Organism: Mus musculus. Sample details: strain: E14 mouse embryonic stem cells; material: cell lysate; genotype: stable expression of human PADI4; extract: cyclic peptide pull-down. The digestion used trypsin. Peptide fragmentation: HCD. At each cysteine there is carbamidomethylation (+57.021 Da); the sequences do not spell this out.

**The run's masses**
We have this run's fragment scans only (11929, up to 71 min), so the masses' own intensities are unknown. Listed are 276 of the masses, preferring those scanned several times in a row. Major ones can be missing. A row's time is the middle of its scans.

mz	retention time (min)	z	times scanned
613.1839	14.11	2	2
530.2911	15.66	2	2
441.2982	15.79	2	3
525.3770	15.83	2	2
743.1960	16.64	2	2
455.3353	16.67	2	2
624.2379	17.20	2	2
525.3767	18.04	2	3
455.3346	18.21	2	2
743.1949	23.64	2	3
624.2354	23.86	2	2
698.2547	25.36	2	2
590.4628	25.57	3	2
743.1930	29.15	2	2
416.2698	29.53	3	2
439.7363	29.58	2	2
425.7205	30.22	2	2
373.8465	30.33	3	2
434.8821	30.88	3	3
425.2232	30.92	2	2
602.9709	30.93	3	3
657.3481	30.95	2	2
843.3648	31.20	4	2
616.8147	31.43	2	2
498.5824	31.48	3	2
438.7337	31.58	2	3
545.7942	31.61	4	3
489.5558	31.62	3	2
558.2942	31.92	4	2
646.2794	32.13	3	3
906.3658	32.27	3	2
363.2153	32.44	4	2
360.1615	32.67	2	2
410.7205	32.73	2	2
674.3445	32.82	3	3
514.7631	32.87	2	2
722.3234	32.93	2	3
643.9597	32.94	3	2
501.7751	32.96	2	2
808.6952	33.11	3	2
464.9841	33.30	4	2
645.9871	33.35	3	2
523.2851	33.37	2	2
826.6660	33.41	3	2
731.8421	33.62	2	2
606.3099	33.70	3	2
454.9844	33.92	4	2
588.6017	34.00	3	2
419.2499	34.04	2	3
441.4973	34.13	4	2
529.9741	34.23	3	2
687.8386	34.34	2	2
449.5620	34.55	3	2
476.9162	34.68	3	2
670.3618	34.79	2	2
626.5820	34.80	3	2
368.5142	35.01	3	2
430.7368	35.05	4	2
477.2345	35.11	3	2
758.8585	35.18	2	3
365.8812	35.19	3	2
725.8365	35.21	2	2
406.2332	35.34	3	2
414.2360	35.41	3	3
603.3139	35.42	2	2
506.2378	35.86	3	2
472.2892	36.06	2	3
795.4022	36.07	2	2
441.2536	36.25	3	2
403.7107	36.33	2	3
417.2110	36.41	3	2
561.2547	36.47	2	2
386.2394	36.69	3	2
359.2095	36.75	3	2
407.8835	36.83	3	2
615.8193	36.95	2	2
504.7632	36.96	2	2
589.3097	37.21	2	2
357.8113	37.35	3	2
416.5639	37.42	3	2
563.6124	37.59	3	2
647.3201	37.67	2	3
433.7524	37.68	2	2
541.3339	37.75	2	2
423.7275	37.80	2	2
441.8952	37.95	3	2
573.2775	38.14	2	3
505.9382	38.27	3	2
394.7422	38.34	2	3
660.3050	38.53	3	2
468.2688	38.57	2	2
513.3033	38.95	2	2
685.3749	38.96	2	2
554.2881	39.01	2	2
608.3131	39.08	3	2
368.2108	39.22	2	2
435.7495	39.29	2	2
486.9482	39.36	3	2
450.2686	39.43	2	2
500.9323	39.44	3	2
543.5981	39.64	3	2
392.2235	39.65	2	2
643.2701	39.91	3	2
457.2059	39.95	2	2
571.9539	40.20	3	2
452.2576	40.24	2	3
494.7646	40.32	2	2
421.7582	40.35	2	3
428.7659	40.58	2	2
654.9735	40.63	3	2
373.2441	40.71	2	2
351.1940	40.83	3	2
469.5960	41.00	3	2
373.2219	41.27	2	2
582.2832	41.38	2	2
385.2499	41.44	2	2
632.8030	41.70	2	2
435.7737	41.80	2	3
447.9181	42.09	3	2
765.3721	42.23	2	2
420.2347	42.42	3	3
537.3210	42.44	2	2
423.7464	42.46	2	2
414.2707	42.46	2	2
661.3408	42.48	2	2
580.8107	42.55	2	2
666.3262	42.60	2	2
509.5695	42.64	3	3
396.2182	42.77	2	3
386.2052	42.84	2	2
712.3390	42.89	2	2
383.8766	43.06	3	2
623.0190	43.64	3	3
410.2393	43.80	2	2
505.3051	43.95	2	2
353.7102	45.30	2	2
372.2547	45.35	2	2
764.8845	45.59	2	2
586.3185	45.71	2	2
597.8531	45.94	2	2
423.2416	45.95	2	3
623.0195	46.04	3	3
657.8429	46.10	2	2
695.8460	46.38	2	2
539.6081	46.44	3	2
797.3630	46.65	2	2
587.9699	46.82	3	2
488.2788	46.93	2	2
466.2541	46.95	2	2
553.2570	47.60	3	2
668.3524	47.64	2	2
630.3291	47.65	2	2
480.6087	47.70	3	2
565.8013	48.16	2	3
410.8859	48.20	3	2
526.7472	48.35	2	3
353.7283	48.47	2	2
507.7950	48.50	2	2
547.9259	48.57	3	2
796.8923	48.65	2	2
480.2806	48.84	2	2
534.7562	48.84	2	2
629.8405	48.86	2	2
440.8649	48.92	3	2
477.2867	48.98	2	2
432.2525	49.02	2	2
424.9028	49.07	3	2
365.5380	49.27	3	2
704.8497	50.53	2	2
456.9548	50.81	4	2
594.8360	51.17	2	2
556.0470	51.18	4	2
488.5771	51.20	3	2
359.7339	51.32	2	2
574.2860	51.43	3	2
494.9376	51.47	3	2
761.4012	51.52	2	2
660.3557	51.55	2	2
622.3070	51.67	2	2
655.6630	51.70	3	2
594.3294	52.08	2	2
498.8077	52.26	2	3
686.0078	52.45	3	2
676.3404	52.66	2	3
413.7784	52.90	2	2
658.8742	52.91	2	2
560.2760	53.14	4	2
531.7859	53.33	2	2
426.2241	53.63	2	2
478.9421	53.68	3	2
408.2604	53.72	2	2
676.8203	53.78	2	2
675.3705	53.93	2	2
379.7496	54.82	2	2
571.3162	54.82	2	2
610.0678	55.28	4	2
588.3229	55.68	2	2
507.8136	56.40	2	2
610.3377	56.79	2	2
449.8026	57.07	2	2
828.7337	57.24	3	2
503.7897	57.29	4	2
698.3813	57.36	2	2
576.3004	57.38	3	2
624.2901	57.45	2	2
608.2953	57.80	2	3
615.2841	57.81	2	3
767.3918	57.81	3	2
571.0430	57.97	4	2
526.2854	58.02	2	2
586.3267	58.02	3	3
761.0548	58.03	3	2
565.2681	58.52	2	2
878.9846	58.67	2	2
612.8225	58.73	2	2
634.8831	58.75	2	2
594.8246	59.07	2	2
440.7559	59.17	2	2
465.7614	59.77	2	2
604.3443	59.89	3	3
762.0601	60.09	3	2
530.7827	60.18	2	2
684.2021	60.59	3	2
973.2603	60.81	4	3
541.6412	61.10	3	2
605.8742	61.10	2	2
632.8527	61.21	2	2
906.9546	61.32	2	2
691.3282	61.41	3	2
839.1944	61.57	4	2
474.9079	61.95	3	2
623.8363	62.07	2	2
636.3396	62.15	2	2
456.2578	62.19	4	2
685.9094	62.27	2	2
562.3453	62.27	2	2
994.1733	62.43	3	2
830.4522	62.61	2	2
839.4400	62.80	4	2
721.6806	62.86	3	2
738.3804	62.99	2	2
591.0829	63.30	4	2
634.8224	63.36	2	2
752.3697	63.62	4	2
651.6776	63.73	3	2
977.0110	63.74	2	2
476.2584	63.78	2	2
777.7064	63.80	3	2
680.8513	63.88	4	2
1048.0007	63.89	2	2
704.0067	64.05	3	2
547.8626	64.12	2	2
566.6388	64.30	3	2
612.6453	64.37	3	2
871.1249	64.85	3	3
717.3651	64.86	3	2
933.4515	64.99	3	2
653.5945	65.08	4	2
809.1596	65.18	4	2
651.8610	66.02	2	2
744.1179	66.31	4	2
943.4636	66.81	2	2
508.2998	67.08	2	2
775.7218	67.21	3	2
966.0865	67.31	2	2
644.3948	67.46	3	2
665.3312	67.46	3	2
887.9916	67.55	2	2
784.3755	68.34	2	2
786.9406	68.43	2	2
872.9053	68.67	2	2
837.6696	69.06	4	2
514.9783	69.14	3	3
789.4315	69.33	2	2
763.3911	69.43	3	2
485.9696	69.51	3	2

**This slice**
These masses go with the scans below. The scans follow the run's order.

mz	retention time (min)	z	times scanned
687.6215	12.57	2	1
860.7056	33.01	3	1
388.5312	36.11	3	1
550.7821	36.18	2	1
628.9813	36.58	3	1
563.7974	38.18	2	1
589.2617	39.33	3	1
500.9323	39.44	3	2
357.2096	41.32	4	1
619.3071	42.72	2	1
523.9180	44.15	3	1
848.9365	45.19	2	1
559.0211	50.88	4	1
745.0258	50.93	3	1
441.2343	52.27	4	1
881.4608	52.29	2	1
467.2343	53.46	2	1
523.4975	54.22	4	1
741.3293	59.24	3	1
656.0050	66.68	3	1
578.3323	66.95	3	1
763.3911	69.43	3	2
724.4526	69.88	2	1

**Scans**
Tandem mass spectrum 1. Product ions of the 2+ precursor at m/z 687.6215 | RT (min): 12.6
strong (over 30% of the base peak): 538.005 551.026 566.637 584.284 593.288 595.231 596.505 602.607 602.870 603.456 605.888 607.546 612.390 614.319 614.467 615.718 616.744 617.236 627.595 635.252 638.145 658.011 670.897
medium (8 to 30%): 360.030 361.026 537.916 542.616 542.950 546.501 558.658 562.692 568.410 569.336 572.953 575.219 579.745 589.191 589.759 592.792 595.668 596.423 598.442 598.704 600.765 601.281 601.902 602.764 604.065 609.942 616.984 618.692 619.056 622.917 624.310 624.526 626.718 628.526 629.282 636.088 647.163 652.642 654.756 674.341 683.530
Peptide: no confident match

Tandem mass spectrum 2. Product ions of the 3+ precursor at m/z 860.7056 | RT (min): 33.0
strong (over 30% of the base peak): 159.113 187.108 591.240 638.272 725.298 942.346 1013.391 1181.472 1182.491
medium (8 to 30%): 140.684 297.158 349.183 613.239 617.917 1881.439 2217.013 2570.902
Peptide: SVESQGAIHGSMSQPAAGCSSSDSSR
Confidence: 0.90
Fragment annotation:
mz,ion
159.113,a2
942.346,y9
591.240,y12(2+)
1013.391,y10
187.108,b2
1181.472,y12
725.298,y7
638.272,y6
349.183,y3

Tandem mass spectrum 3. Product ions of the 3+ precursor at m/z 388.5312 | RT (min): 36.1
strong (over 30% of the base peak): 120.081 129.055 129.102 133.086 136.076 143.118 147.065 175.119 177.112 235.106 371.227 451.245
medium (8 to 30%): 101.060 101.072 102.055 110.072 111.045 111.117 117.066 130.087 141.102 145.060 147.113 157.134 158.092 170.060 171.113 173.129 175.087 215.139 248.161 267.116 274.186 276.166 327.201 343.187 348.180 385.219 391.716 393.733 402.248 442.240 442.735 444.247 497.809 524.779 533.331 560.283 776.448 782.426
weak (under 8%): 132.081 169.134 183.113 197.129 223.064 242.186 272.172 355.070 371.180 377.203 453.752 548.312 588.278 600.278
Peptide: DFDREVQVR
Confidence: 0.99
Fragment annotation:
mz,ion
175.119,y1
451.245,y7(2+)
120.081,immonium F
235.106,a2
393.733,y6(2+)
274.186,y2
402.248,y3
442.240,y7-H2O(2+)
385.219,y3-NH3
442.735,y7-NH3(2+)
524.779,y8(2+)
102.055,immonium E
327.201,internal-VQV
101.072,immonium Q
158.092,y1-NH3

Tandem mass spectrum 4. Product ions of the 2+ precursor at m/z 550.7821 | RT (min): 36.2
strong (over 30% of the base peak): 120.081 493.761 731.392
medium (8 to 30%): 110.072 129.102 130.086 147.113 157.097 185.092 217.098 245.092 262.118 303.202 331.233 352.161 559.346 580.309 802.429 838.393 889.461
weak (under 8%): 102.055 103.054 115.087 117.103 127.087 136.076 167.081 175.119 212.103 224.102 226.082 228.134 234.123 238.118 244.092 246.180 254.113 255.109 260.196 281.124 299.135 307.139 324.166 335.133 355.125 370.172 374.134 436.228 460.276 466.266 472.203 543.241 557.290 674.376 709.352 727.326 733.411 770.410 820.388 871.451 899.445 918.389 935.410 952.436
Peptide: GGPSAGDVEAIK
Confidence: 0.99
Fragment annotation:
mz,ion
731.392,y7
493.761,y10(2+)
147.113,y1
802.429,y8
889.461,y9
129.102,y1-H2O
130.086,y1-NH3
352.161,b5-H2O
331.233,y3
559.346,y5
260.196,y2
281.124,b4-H2O
212.103,b3
102.055,immonium E
244.092,internal-AGD
299.135,b4
460.276,y4
370.172,b5
871.451,y9-H2O
674.376,y6
436.228,y9-H2O(2+)
Another precursor seems to contribute: FNEENYGVK, 2+, precursor 550.26. Ions: y2 246.180, b2 262.118, y3 303.202, y4 466.266, y5 580.309, y6 709.352, y7 838.393, y8 952.436

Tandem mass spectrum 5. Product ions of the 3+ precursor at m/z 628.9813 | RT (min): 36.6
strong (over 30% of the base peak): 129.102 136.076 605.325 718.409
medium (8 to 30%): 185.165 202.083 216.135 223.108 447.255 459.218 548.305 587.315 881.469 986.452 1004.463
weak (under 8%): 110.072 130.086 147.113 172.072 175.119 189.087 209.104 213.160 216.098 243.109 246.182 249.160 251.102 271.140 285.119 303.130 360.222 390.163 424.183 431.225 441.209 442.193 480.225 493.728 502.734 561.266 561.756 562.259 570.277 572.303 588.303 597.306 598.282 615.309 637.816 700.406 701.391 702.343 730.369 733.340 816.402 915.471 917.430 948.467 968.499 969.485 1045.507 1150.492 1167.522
Peptide: SKENGVSTNSYLGTSNVK
Confidence: 0.99
Fragment annotation:
mz,ion
605.325,y6
136.076,immonium Y
718.409,y7
129.102,y1-H2O
587.315,y6-H2O
881.469,y8
548.305,y5
1004.463,b10
447.255,y4
986.452,b10-H2O
202.083,internal-NS
223.108,internal-SY-CO
459.218,b4
216.135,b2
615.309,b6
147.113,y1
442.193,b4-NH3
968.499,y9
493.728,b10-H2O(2+)
303.130,internal-STN
1167.522,b11
172.072,internal-NG
130.086,y1-NH3
700.406,y7-H2O
246.182,y2
216.098,internal-TN
502.734,b10(2+)
917.430,b9
702.343,b7
360.222,y3
588.303,y6-NH3
285.119,internal-STN-H2O
251.102,internal-SY
189.087,internal-ST
271.140,internal-NGV
701.391,y7-NH3
1150.492,b11-NH3
441.209,b4-H2O
598.282,b6-NH3
597.306,b6-H2O
390.163,internal-STNS
431.225,a4

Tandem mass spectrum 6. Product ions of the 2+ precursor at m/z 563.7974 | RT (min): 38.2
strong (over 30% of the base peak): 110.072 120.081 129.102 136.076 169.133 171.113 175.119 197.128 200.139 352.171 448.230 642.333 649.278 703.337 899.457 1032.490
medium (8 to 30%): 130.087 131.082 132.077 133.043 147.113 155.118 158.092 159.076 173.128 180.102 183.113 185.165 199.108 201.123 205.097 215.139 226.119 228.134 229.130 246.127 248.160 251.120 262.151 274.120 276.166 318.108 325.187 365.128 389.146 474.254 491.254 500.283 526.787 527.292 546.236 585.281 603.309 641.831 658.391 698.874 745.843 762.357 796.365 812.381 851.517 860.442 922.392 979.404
Peptide: NLPVPDTNTR
Confidence: 0.99
Fragment annotation:
mz,ion
200.139,a2
703.337,y6
899.457,y8
175.119,y1
352.171,y6(2+)
491.254,y4
228.134,b2
325.187,b3
158.092,y1-NH3
276.166,y2

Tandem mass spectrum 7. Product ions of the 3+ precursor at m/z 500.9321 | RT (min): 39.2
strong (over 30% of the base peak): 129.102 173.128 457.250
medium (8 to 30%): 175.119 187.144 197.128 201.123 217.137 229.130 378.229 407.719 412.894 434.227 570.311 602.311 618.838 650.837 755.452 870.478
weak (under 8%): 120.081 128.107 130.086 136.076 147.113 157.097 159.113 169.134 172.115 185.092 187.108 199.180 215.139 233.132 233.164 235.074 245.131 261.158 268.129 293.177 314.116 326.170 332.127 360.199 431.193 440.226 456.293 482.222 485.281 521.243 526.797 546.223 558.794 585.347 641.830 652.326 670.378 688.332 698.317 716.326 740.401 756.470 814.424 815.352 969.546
Peptide: SIPSM(+15.99)VDGLKPGQR
Confidence: 0.99
Fragment annotation:
mz,ion
173.128,a2
457.250,y4
434.227,y12(3+)
618.838,y12-CH4SO(2+)
650.837,y12(2+)
602.311,y11(2+)
570.311,y11-CH4SO(2+)
755.452,y7
201.123,b2
870.478,y8
229.130,y4(2+)
378.229,y7(2+)
175.119,y1
585.347,y5
332.127,internal-PSM(+15.99)
546.223,internal-PSM(+15.99)VD
185.092,internal-PS
558.794,y10(2+)
157.097,internal-PS-CO
526.797,y10-CH4SO(2+)
360.199,y3
969.546,y9
235.074,internal-SM(+15.99)
440.226,y4-NH3
485.281,y9(2+)
314.116,internal-PSM(+15.99)-H2O
431.193,internal-PSM(+15.99)V
293.177,y5(2+)
641.830,y12-H2O(2+)

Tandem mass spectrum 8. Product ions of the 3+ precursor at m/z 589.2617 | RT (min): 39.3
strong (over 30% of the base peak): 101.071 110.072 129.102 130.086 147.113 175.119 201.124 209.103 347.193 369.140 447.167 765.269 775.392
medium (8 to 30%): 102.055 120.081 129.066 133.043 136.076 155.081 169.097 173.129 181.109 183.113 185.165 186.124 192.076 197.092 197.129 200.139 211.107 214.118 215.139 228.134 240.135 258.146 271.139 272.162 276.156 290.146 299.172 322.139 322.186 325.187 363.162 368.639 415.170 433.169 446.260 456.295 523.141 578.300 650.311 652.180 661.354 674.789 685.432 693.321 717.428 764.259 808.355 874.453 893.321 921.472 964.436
Peptide: AHLM(+15.99)EIQVNGGTVAEK and an iron(III) ion in place of three protons (+52.911 Da), position not fixed by the fragments
Confidence: 0.90
Fragment annotation:
mz,ion
129.102,y1-H2O
209.103,b2
147.113,y1
101.071,immonium Q
775.392,y8
110.072,immonium H
347.193,y3
130.086,y1-NH3
102.055,immonium E
661.354,y7
272.162,internal-TVA
276.156,y2
446.260,y4
271.139,internal-VNG
181.109,a2
258.146,y2-H2O
764.259,b6
322.186,b3
874.453,y9

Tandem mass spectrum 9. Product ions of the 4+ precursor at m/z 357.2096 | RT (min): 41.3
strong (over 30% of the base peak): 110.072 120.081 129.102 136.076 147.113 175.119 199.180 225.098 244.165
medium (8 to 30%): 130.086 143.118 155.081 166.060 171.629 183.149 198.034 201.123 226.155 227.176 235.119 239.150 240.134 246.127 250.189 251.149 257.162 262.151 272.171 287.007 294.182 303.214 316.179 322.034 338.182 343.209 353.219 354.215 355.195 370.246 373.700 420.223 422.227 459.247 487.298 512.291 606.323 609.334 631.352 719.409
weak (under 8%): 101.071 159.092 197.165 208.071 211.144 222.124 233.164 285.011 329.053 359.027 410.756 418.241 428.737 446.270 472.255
Peptide: KQIISHLFSQPK
Confidence: 0.99
Fragment annotation:
mz,ion
120.081,b2-H2O(2+)
129.102,y1-H2O
244.165,y2
147.113,y1
110.072,immonium H
130.086,y1-NH3
370.246,b3
338.182,internal-ISH
239.150,b2-H2O
631.352,b11-H2O(2+)
719.409,y6
354.215,b6(2+)
420.223,y7-NH3(2+)
240.134,b2-NH3
257.162,b2
355.195,y3-NH3
226.155,y2-H2O
606.323,y5
353.219,b3-NH3
428.737,y7(2+)
410.756,b7(2+)
101.071,immonium Q
233.164,b4-H2O(2+)
472.255,y8(2+)

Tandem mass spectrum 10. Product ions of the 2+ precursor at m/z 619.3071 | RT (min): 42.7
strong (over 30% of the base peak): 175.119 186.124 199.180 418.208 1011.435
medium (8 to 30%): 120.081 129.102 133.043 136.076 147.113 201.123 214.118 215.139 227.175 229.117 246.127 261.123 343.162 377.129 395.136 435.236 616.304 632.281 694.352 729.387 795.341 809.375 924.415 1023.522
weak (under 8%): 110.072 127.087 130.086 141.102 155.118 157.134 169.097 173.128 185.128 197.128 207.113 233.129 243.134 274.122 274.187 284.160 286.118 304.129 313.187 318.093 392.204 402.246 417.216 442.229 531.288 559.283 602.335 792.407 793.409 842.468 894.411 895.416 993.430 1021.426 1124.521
Peptide: LLSDDYEQVR
Confidence: 0.99
Fragment annotation:
mz,ion
1011.435,y8
199.180,a2
175.119,y1
227.175,b2
694.352,y5
809.375,y6
136.076,immonium Y
1124.521,y9
531.288,y4
402.246,y3
318.093,internal-SDD
993.430,y8-H2O
274.187,y2

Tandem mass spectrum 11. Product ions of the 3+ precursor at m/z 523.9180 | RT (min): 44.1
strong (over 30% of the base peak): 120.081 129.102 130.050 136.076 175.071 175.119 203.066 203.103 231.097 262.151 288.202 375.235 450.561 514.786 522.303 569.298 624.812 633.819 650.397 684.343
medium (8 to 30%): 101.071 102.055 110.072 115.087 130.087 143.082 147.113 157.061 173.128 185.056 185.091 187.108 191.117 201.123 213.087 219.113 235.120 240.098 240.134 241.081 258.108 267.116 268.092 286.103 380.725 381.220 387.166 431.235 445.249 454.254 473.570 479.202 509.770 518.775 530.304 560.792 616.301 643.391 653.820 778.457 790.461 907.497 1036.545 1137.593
Peptide: DSTETEEQKFLSR
Confidence: 0.99
Fragment annotation:
mz,ion
569.298,y9(2+)
175.071,a2
522.303,y4
120.081,immonium F
633.819,y10(2+)
684.343,y11(2+)
375.235,y3
624.812,y10-H2O(2+)
203.103,internal-TE-CO
231.097,internal-TE
175.119,y1
203.066,b2
650.397,y5
262.151,y2
907.497,y7
778.457,y6
286.103,b3-H2O
185.056,b2-H2O
213.087,internal-TE-H2O
240.098,internal-EQ-H2O
102.055,immonium E
381.220,y6-NH3(2+)
445.249,y7-H2O(2+)
518.775,y8(2+)
509.770,y8-H2O(2+)
201.123,internal-LS
1137.593,y9
101.071,immonium Q
1036.545,y8
380.725,y6-H2O(2+)
454.254,y7(2+)
258.108,internal-EQ
173.128,internal-LS-CO

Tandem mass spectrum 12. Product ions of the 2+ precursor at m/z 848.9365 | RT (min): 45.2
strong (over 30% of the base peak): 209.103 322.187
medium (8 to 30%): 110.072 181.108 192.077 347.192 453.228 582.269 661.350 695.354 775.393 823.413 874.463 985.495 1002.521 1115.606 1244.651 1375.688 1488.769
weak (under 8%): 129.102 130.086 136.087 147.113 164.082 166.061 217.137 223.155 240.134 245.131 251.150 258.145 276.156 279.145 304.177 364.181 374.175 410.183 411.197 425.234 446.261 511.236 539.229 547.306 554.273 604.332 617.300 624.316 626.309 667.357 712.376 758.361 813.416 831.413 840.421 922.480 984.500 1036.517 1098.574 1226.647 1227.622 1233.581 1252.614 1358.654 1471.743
Against scan 8, this peptide measures about 68.90 Da lighter. Shared peaks include scan 8's b3, y1, y2, y3, y4, y7, y8 and y9. Moved by the same mass: that scan's b6 to 695.354.
Peptide: AHLMEIQVNGGTVAEK
Confidence: 0.99
Fragment annotation:
mz,ion
209.103,b2
322.187,b3
582.269,b5
1375.688,y13
775.393,y8
181.108,a2
1488.769,y14
1115.606,y11
1244.651,y12
347.192,y3
1002.521,y10
695.354,b6
874.463,y9
453.228,b4
823.413,b7
661.350,y7
985.495,y10-NH3
110.072,immonium H
147.113,y1
922.480,b8
276.156,y2
129.102,y1-H2O
258.145,y2-H2O
304.177,b3-H2O
251.150,internal-HL
446.261,y4
813.416,y15(2+)
554.273,a5
130.086,y1-NH3
667.357,a6
604.332,y6
425.234,a4
1226.647,y12-H2O
758.361,y8-NH3
374.175,internal-LME
1471.743,y14-NH3
245.131,internal-LM
547.306,y5
840.421,parent-NH3(2+)
1358.654,y13-NH3
1227.622,y12-NH3
626.309,b12(2+)
223.155,internal-HL-CO
1036.517,b9
217.137,internal-LM-CO
511.236,internal-HLME
1098.574,y11-NH3
617.300,b12-H2O(2+)

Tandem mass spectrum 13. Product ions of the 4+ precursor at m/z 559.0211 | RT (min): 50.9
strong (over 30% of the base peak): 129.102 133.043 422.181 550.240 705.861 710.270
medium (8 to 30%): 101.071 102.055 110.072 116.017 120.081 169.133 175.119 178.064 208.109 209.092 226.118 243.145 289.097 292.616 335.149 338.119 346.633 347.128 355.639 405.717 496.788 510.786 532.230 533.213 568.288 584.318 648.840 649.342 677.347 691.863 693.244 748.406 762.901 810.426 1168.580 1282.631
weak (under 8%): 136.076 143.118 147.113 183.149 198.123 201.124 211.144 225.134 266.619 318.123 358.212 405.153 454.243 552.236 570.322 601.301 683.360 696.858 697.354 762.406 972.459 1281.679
Peptide: KNPVSFHPLFEGGLCQSCR
Confidence: 0.99
Fragment annotation:
mz,ion
550.240,y4
133.043,immonium C(cam)
422.181,y3
710.270,y5
705.861,b13(2+)
533.213,y4-NH3
175.119,y1
355.639,y5(2+)
810.426,b7
243.145,b2
226.118,b2-NH3
584.318,b10(2+)
510.786,b9(2+)
693.244,y5-NH3
110.072,immonium H
347.128,y5-NH3(2+)
335.149,y2
120.081,immonium F
568.288,internal-PVSFH
532.230,y4-H2O
649.342,b11(2+) iso1
346.633,y5-H2O(2+)
289.097,internal-CQ
648.840,b11(2+)
677.347,b12(2+)
405.717,b7(2+)
102.055,immonium E
101.071,immonium Q
762.901,b14(2+) iso1
266.619,y4-H2O(2+)
762.406,b14(2+)
697.354,b13-NH3(2+)
696.858,b13-H2O(2+)
211.144,internal-PL
183.149,internal-PL-CO
601.301,internal-PLFEGG
318.123,y2-NH3
225.134,b2-H2O
454.243,b8(2+)
405.153,y3-NH3
358.212,internal-PLF

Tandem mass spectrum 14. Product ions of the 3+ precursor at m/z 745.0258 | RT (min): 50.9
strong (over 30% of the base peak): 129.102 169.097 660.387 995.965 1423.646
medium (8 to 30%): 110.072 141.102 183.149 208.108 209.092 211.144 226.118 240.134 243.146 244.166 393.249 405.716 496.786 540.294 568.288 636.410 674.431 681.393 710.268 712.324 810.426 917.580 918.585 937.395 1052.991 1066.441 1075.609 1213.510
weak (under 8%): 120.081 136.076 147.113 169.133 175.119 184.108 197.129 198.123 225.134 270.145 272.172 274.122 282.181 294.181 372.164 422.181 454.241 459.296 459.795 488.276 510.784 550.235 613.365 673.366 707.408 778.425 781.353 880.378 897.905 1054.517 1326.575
Same neutral mass as scan 13, at another charge and at about the same time. Shared peaks include scan 13's b7, b7(2+), b8(2+), b9(2+), y1, y3, y4 and y5.
Peptide: KNPVSFHPLFEGGLCQSCR
Confidence: 0.99
Fragment annotation:
mz,ion
1423.646,y12
995.965,y17(2+)
937.395,y8
1213.510,y10
226.118,b2-NH3
568.288,internal-PVSFH
110.072,immonium H
810.426,b7
243.146,b2
1066.441,y9
710.268,y5
405.716,b7(2+)
712.324,y12(2+)
1052.991,y18(2+)
120.081,immonium F
175.119,y1
880.378,y7
897.905,y15(2+)
550.235,y4
510.784,b9(2+)
673.366,b6
422.181,y3
372.164,internal-SFH
454.241,b8(2+)
1326.575,y11
225.134,b2-H2O

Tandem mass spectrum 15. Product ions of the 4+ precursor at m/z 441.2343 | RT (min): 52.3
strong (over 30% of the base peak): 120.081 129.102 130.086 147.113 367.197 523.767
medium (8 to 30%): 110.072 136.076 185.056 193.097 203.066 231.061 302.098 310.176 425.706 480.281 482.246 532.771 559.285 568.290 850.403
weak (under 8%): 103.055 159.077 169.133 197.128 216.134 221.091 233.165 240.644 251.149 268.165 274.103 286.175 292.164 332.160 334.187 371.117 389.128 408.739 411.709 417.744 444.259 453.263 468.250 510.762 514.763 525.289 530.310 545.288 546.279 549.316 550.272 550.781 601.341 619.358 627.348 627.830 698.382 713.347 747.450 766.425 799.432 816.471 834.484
Peptide: DDASKPVHLTAFLGYK
Confidence: 0.99
Fragment annotation:
mz,ion
120.081,immonium F
367.197,y3
147.113,y1
129.102,y1-H2O
523.767,b10-H2O(2+)
130.086,y1-NH3
425.706,b8(2+)
136.076,immonium Y
480.281,y4
231.061,b2
193.097,internal-GY-CO
559.285,b11-H2O(2+)
568.290,b11(2+)
310.176,y2
532.771,b10(2+)
110.072,immonium H
203.066,a2
482.246,b9(2+)
302.098,b3
850.403,b8
216.134,internal-SK
619.358,internal-PVHLTA
240.644,y4(2+)
334.187,internal-PVH
159.077,internal-AS
799.432,y7
389.128,b4
713.347,b7
525.289,y9(2+)
197.128,internal-PV
627.348,y5
251.149,internal-HL
371.117,b4-H2O
274.103,a3
292.164,y2-H2O
169.133,internal-PV-CO
286.175,internal-LTA
698.382,y6
221.091,internal-GY
268.165,internal-LTA-H2O

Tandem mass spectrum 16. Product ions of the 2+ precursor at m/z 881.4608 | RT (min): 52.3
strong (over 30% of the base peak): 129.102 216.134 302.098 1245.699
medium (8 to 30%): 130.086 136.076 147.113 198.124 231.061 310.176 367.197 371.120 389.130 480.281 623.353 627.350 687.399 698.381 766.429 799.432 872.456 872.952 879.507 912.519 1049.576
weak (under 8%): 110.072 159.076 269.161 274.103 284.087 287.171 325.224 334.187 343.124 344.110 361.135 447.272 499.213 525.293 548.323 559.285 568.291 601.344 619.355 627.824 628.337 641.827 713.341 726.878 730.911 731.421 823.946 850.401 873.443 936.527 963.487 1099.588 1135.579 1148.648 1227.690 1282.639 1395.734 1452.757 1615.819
Same neutral mass as scan 15, at another charge and at about the same time. The peaks in common include scan 15's y1, y2, y3, y4, y5, y6, y7 and y9(2+).
Peptide: DDASKPVHLTAFLGYK
Confidence: 0.99
Fragment annotation:
mz,ion
129.102,y1-H2O
1245.699,y11
216.134,internal-SK
302.098,b3
766.429,y14(2+)
367.197,y3
389.130,b4
231.061,b2
1049.576,y9
799.432,y7
147.113,y1
912.519,y8
310.176,y2
480.281,y4
687.399,y12(2+)
136.076,immonium Y
623.353,y11(2+)
872.952,parent-NH3(2+)
698.381,y6
198.124,internal-SK-H2O
130.086,y1-NH3
371.120,b4-H2O
627.350,y5
872.456,parent-H2O(2+)
823.946,y15(2+)
568.291,b11(2+)
559.285,b11-H2O(2+)
1395.734,b13
1282.639,b12
274.103,a3
619.355,internal-PVHLTA
850.401,b8
525.293,y9(2+)
1148.648,y10
499.213,b5-H2O
287.171,internal-ASK
334.187,internal-PVH
726.878,b14(2+)
641.827,b12(2+)
963.487,b9
447.272,internal-PVHL
1452.757,b14
269.161,internal-ASK-H2O
1135.579,b11
730.911,y13(2+)
1227.690,y11-H2O
159.076,internal-AS
325.224,internal-KPV
110.072,immonium H
713.341,b7
361.135,a4
284.087,b3-H2O
1615.819,b15

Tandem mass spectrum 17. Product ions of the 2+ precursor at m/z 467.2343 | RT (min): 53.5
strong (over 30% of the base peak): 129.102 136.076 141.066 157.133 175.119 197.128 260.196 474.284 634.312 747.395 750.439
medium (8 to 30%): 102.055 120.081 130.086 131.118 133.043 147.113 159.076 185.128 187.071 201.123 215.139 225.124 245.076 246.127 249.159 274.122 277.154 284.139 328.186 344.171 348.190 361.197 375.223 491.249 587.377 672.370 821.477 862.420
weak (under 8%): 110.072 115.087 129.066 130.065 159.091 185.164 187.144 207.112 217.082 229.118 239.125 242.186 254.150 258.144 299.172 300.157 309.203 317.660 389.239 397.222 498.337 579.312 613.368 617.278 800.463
Peptide: ADLCLWR
Confidence: 0.99
Fragment annotation:
mz,ion
634.312,y4
474.284,y3
747.395,y5
175.119,y1
361.197,y2
187.071,b2
159.076,a2
862.420,y6
344.171,y2-NH3
133.043,immonium C(cam)
317.660,y4(2+)
159.091,immonium W
300.157,b3

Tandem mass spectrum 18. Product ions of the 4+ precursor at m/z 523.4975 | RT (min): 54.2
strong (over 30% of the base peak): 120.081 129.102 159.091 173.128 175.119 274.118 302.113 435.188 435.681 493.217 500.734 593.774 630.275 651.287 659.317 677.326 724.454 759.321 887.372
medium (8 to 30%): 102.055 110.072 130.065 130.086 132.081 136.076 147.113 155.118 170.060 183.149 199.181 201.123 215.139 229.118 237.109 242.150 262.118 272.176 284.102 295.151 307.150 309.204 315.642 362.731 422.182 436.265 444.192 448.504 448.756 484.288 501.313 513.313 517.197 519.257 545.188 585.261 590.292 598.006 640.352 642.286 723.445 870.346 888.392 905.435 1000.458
Peptide: KNFEASLDWLQEHACSR
Confidence: 0.99
Fragment annotation:
mz,ion
120.081,immonium F
500.734,y8(2+)
159.091,immonium W
651.287,y10(2+)
759.321,y6
630.275,y5
887.372,y7
302.113,internal-DW
593.774,y9(2+)
435.681,y7-NH3(2+)
493.217,y4
173.128,internal-SL-CO
274.118,internal-DW-CO
677.326,b6
175.119,y1
435.188,y7-H2O(2+)
659.317,b6-H2O
110.072,immonium H
201.123,internal-SL
590.292,b5
444.192,y7(2+)
585.261,y9-NH3(2+)
422.182,y3
1000.458,y8
315.642,y5(2+)
642.286,y10-H2O(2+)
519.257,b4
242.150,internal-LQ
905.435,b8
870.346,y7-NH3
229.118,internal-LD
262.118,internal-NF
102.055,immonium E

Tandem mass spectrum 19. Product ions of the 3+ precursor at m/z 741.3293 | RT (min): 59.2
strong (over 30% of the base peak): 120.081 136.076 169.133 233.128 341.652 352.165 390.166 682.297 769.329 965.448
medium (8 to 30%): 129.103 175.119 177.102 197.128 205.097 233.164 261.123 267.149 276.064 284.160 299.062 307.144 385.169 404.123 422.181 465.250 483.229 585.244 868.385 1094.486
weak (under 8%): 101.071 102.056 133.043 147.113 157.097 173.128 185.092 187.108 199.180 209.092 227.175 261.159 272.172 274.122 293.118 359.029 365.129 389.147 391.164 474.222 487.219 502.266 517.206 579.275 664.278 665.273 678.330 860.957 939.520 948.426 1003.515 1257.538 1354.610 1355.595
Peptide: GFFICDQPYEPVSPYSCR
Confidence: 0.99
Fragment annotation:
mz,ion
120.081,immonium F
965.448,y8
769.329,y6
682.297,y5
169.133,internal-PV-CO
352.165,b3
341.652,y5(2+)
136.076,immonium Y
390.166,internal-PYE
233.128,internal-PY-CO
197.128,internal-PV
261.123,internal-PY
284.160,internal-PVS
177.102,a2
404.123,internal-CDQ
205.097,b2
585.244,y4
385.169,y6(2+)
483.229,y8(2+)
233.164,internal-FI-CO
1094.486,y9
276.064,internal-CD
422.181,y3
175.119,y1
465.250,b4
665.273,y5-NH3
157.097,internal-SP-CO
274.122,internal-IC
1354.610,y11
102.056,immonium E
101.071,immonium Q
261.159,internal-FI
517.206,internal-ICDQ
487.219,internal-PYEP
389.147,internal-ICD
474.222,y8-H2O(2+)
187.108,internal-VS
948.426,y8-NH3
133.043,immonium C(cam)
185.092,internal-SP

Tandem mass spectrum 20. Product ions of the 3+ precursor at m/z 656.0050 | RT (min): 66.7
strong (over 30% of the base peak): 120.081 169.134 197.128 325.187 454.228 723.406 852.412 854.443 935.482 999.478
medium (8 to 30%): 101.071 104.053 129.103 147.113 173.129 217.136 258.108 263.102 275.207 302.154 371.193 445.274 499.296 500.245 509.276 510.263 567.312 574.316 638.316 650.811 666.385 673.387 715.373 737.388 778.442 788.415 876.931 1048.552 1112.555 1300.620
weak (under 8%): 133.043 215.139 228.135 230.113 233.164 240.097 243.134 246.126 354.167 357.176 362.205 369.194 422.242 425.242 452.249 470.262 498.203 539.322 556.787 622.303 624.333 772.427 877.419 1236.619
Peptide: PVQELVGMIFDVESM(+15.99)KK
Confidence: 0.99
Fragment annotation:
mz,ion
169.134,a2
120.081,immonium F
723.406,b7
999.478,y8
852.412,y7
325.187,b3
197.128,b2
854.443,b8
935.482,y8-CH4SO
454.228,b4
638.316,y5
737.388,y6
567.312,b5
104.053,immonium M
509.276,y4
371.193,internal-QEL
788.415,y7-CH4SO
258.108,internal-QE
500.245,y8(2+)
1300.620,y11
129.103,y1-H2O
666.385,b6
876.931,y15-NH3(2+)
1112.555,y9
673.387,y6-CH4SO
650.811,y11(2+)
445.274,y4-CH4SO
574.316,y5-CH4SO
263.102,internal-FD
147.113,y1
101.071,immonium Q
275.207,y2
302.154,internal-GMI
215.139,internal-EL-CO
470.262,internal-VQEL
369.194,y6(2+)
622.303,y10(2+)
422.242,y3
228.135,internal-VQ
240.097,internal-QE-H2O
556.787,y9(2+)
230.113,internal-QE-CO
243.134,internal-EL
357.176,internal-VQE
1236.619,y11-CH4SO

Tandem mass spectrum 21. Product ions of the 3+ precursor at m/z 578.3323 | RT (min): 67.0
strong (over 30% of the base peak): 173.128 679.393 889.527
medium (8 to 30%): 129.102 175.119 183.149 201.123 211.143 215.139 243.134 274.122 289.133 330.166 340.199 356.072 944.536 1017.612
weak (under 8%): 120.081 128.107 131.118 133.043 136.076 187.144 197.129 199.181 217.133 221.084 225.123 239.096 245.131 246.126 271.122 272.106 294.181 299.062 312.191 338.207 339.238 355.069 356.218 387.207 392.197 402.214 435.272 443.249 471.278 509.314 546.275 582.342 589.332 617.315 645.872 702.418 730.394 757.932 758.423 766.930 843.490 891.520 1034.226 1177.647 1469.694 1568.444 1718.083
Peptide: SLEILCKPIPFFLR
Confidence: 0.99
Fragment annotation:
mz,ion
173.128,a2
889.527,y7
679.393,y5
201.123,b2
289.133,internal-CK
183.149,internal-PI-CO
215.139,internal-LE-CO
330.166,b3
274.122,internal-LC
243.134,internal-LE
175.119,y1
340.199,y5(2+)
1017.612,y8
211.143,internal-PI
133.043,immonium C(cam)
645.872,y10(2+)
435.272,y3
356.218,internal-LEI
766.930,y12(2+)
509.314,y8(2+)
582.342,y4
120.081,immonium F
217.133,internal-PF-CO
1177.647,y9
589.332,y9(2+)
338.207,internal-LEI-H2O
702.418,y11(2+)
443.249,b4
757.932,y12-H2O(2+)
339.238,internal-KPI
387.207,internal-ILC
225.123,internal-LE-H2O
758.423,y12-NH3(2+)
246.126,internal-LC-CO
392.197,internal-PFF
402.214,internal-LCK
245.131,internal-PF

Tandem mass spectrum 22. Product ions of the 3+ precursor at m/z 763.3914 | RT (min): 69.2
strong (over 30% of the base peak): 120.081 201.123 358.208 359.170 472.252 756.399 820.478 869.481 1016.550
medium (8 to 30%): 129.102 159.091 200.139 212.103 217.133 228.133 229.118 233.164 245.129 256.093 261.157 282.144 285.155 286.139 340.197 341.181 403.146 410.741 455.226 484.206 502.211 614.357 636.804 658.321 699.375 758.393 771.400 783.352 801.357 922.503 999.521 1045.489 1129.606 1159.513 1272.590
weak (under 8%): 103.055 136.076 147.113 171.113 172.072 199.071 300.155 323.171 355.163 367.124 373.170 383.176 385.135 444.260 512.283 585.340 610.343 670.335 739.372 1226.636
Peptide: VEGSEPTTPFNLFIGNLNPNK
Confidence: 0.99
Fragment annotation:
mz,ion
756.399,y7
120.081,immonium F
358.208,y3
869.481,y8
472.252,y4
359.170,internal-PFN
1016.550,y9
201.123,a2
229.118,b2
261.157,y2
783.352,b8-H2O
502.211,b5
699.375,y6
1159.513,b11
282.144,internal-PTT-H2O
484.206,b5-H2O
217.133,internal-PF-CO
286.139,b3
801.357,b8
1272.590,b12
212.103,internal-NP
245.129,internal-PF
658.321,internal-PTTPFN
999.521,y9-NH3
129.102,y1-H2O
340.197,y3-H2O
200.139,internal-NL-CO
455.226,y4-NH3
285.155,internal-IGN
403.146,internal-EGSE
1045.489,b10
341.181,y3-NH3
228.133,internal-NL
739.372,y7-NH3
585.340,y5
171.113,internal-IG
373.170,b4
147.113,y1
1226.636,y11-NH3
300.155,internal-PTT
172.072,internal-GN
355.163,b4-H2O

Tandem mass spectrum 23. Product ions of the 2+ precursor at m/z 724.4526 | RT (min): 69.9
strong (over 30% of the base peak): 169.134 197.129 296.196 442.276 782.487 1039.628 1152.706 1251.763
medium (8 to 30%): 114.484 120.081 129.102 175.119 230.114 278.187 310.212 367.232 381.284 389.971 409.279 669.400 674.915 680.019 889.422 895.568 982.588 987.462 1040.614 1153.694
Peptide: VPVLGSLLNLPGIR
Confidence: 0.99
Fragment annotation:
mz,ion
197.129,b2
1152.706,y11
169.134,a2
1039.628,y10
296.196,b3
1251.763,y12
442.276,y4
782.487,y7
310.212,internal-PVL
674.915,y13(2+)
669.400,y6
982.588,y9
895.568,y8
367.232,internal-PVLG
381.284,a4
278.187,b3-H2O
175.119,y1
409.279,b4

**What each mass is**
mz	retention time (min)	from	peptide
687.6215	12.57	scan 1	unassigned
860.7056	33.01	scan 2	SVESQGAIHGSMSQPAAGCSSSDSSR
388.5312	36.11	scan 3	DFDREVQVR
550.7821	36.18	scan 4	GGPSAGDVEAIK
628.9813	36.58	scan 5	SKENGVSTNSYLGTSNVK
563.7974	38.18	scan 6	NLPVPDTNTR
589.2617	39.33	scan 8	AHLM(+15.99)EIQVNGGTVAEK plus an iron(III) ion in place of three protons (+52.911 Da), site not determined
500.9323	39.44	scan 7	SIPSM(+15.99)VDGLKPGQR
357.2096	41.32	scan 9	KQIISHLFSQPK
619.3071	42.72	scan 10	LLSDDYEQVR
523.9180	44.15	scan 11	DSTETEEQKFLSR
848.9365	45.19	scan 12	AHLMEIQVNGGTVAEK
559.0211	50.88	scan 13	KNPVSFHPLFEGGLCQSCR
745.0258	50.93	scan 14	KNPVSFHPLFEGGLCQSCR
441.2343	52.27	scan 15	DDASKPVHLTAFLGYK
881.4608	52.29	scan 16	DDASKPVHLTAFLGYK
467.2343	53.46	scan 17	ADLCLWR
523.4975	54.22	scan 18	KNFEASLDWLQEHACSR
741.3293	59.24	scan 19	GFFICDQPYEPVSPYSCR
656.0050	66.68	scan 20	PVQELVGMIFDVESM(+15.99)KK
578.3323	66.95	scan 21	SLEILCKPIPFFLR
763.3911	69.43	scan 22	VEGSEPTTPFNLFIGNLNPNK
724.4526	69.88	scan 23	VPVLGSLLNLPGIR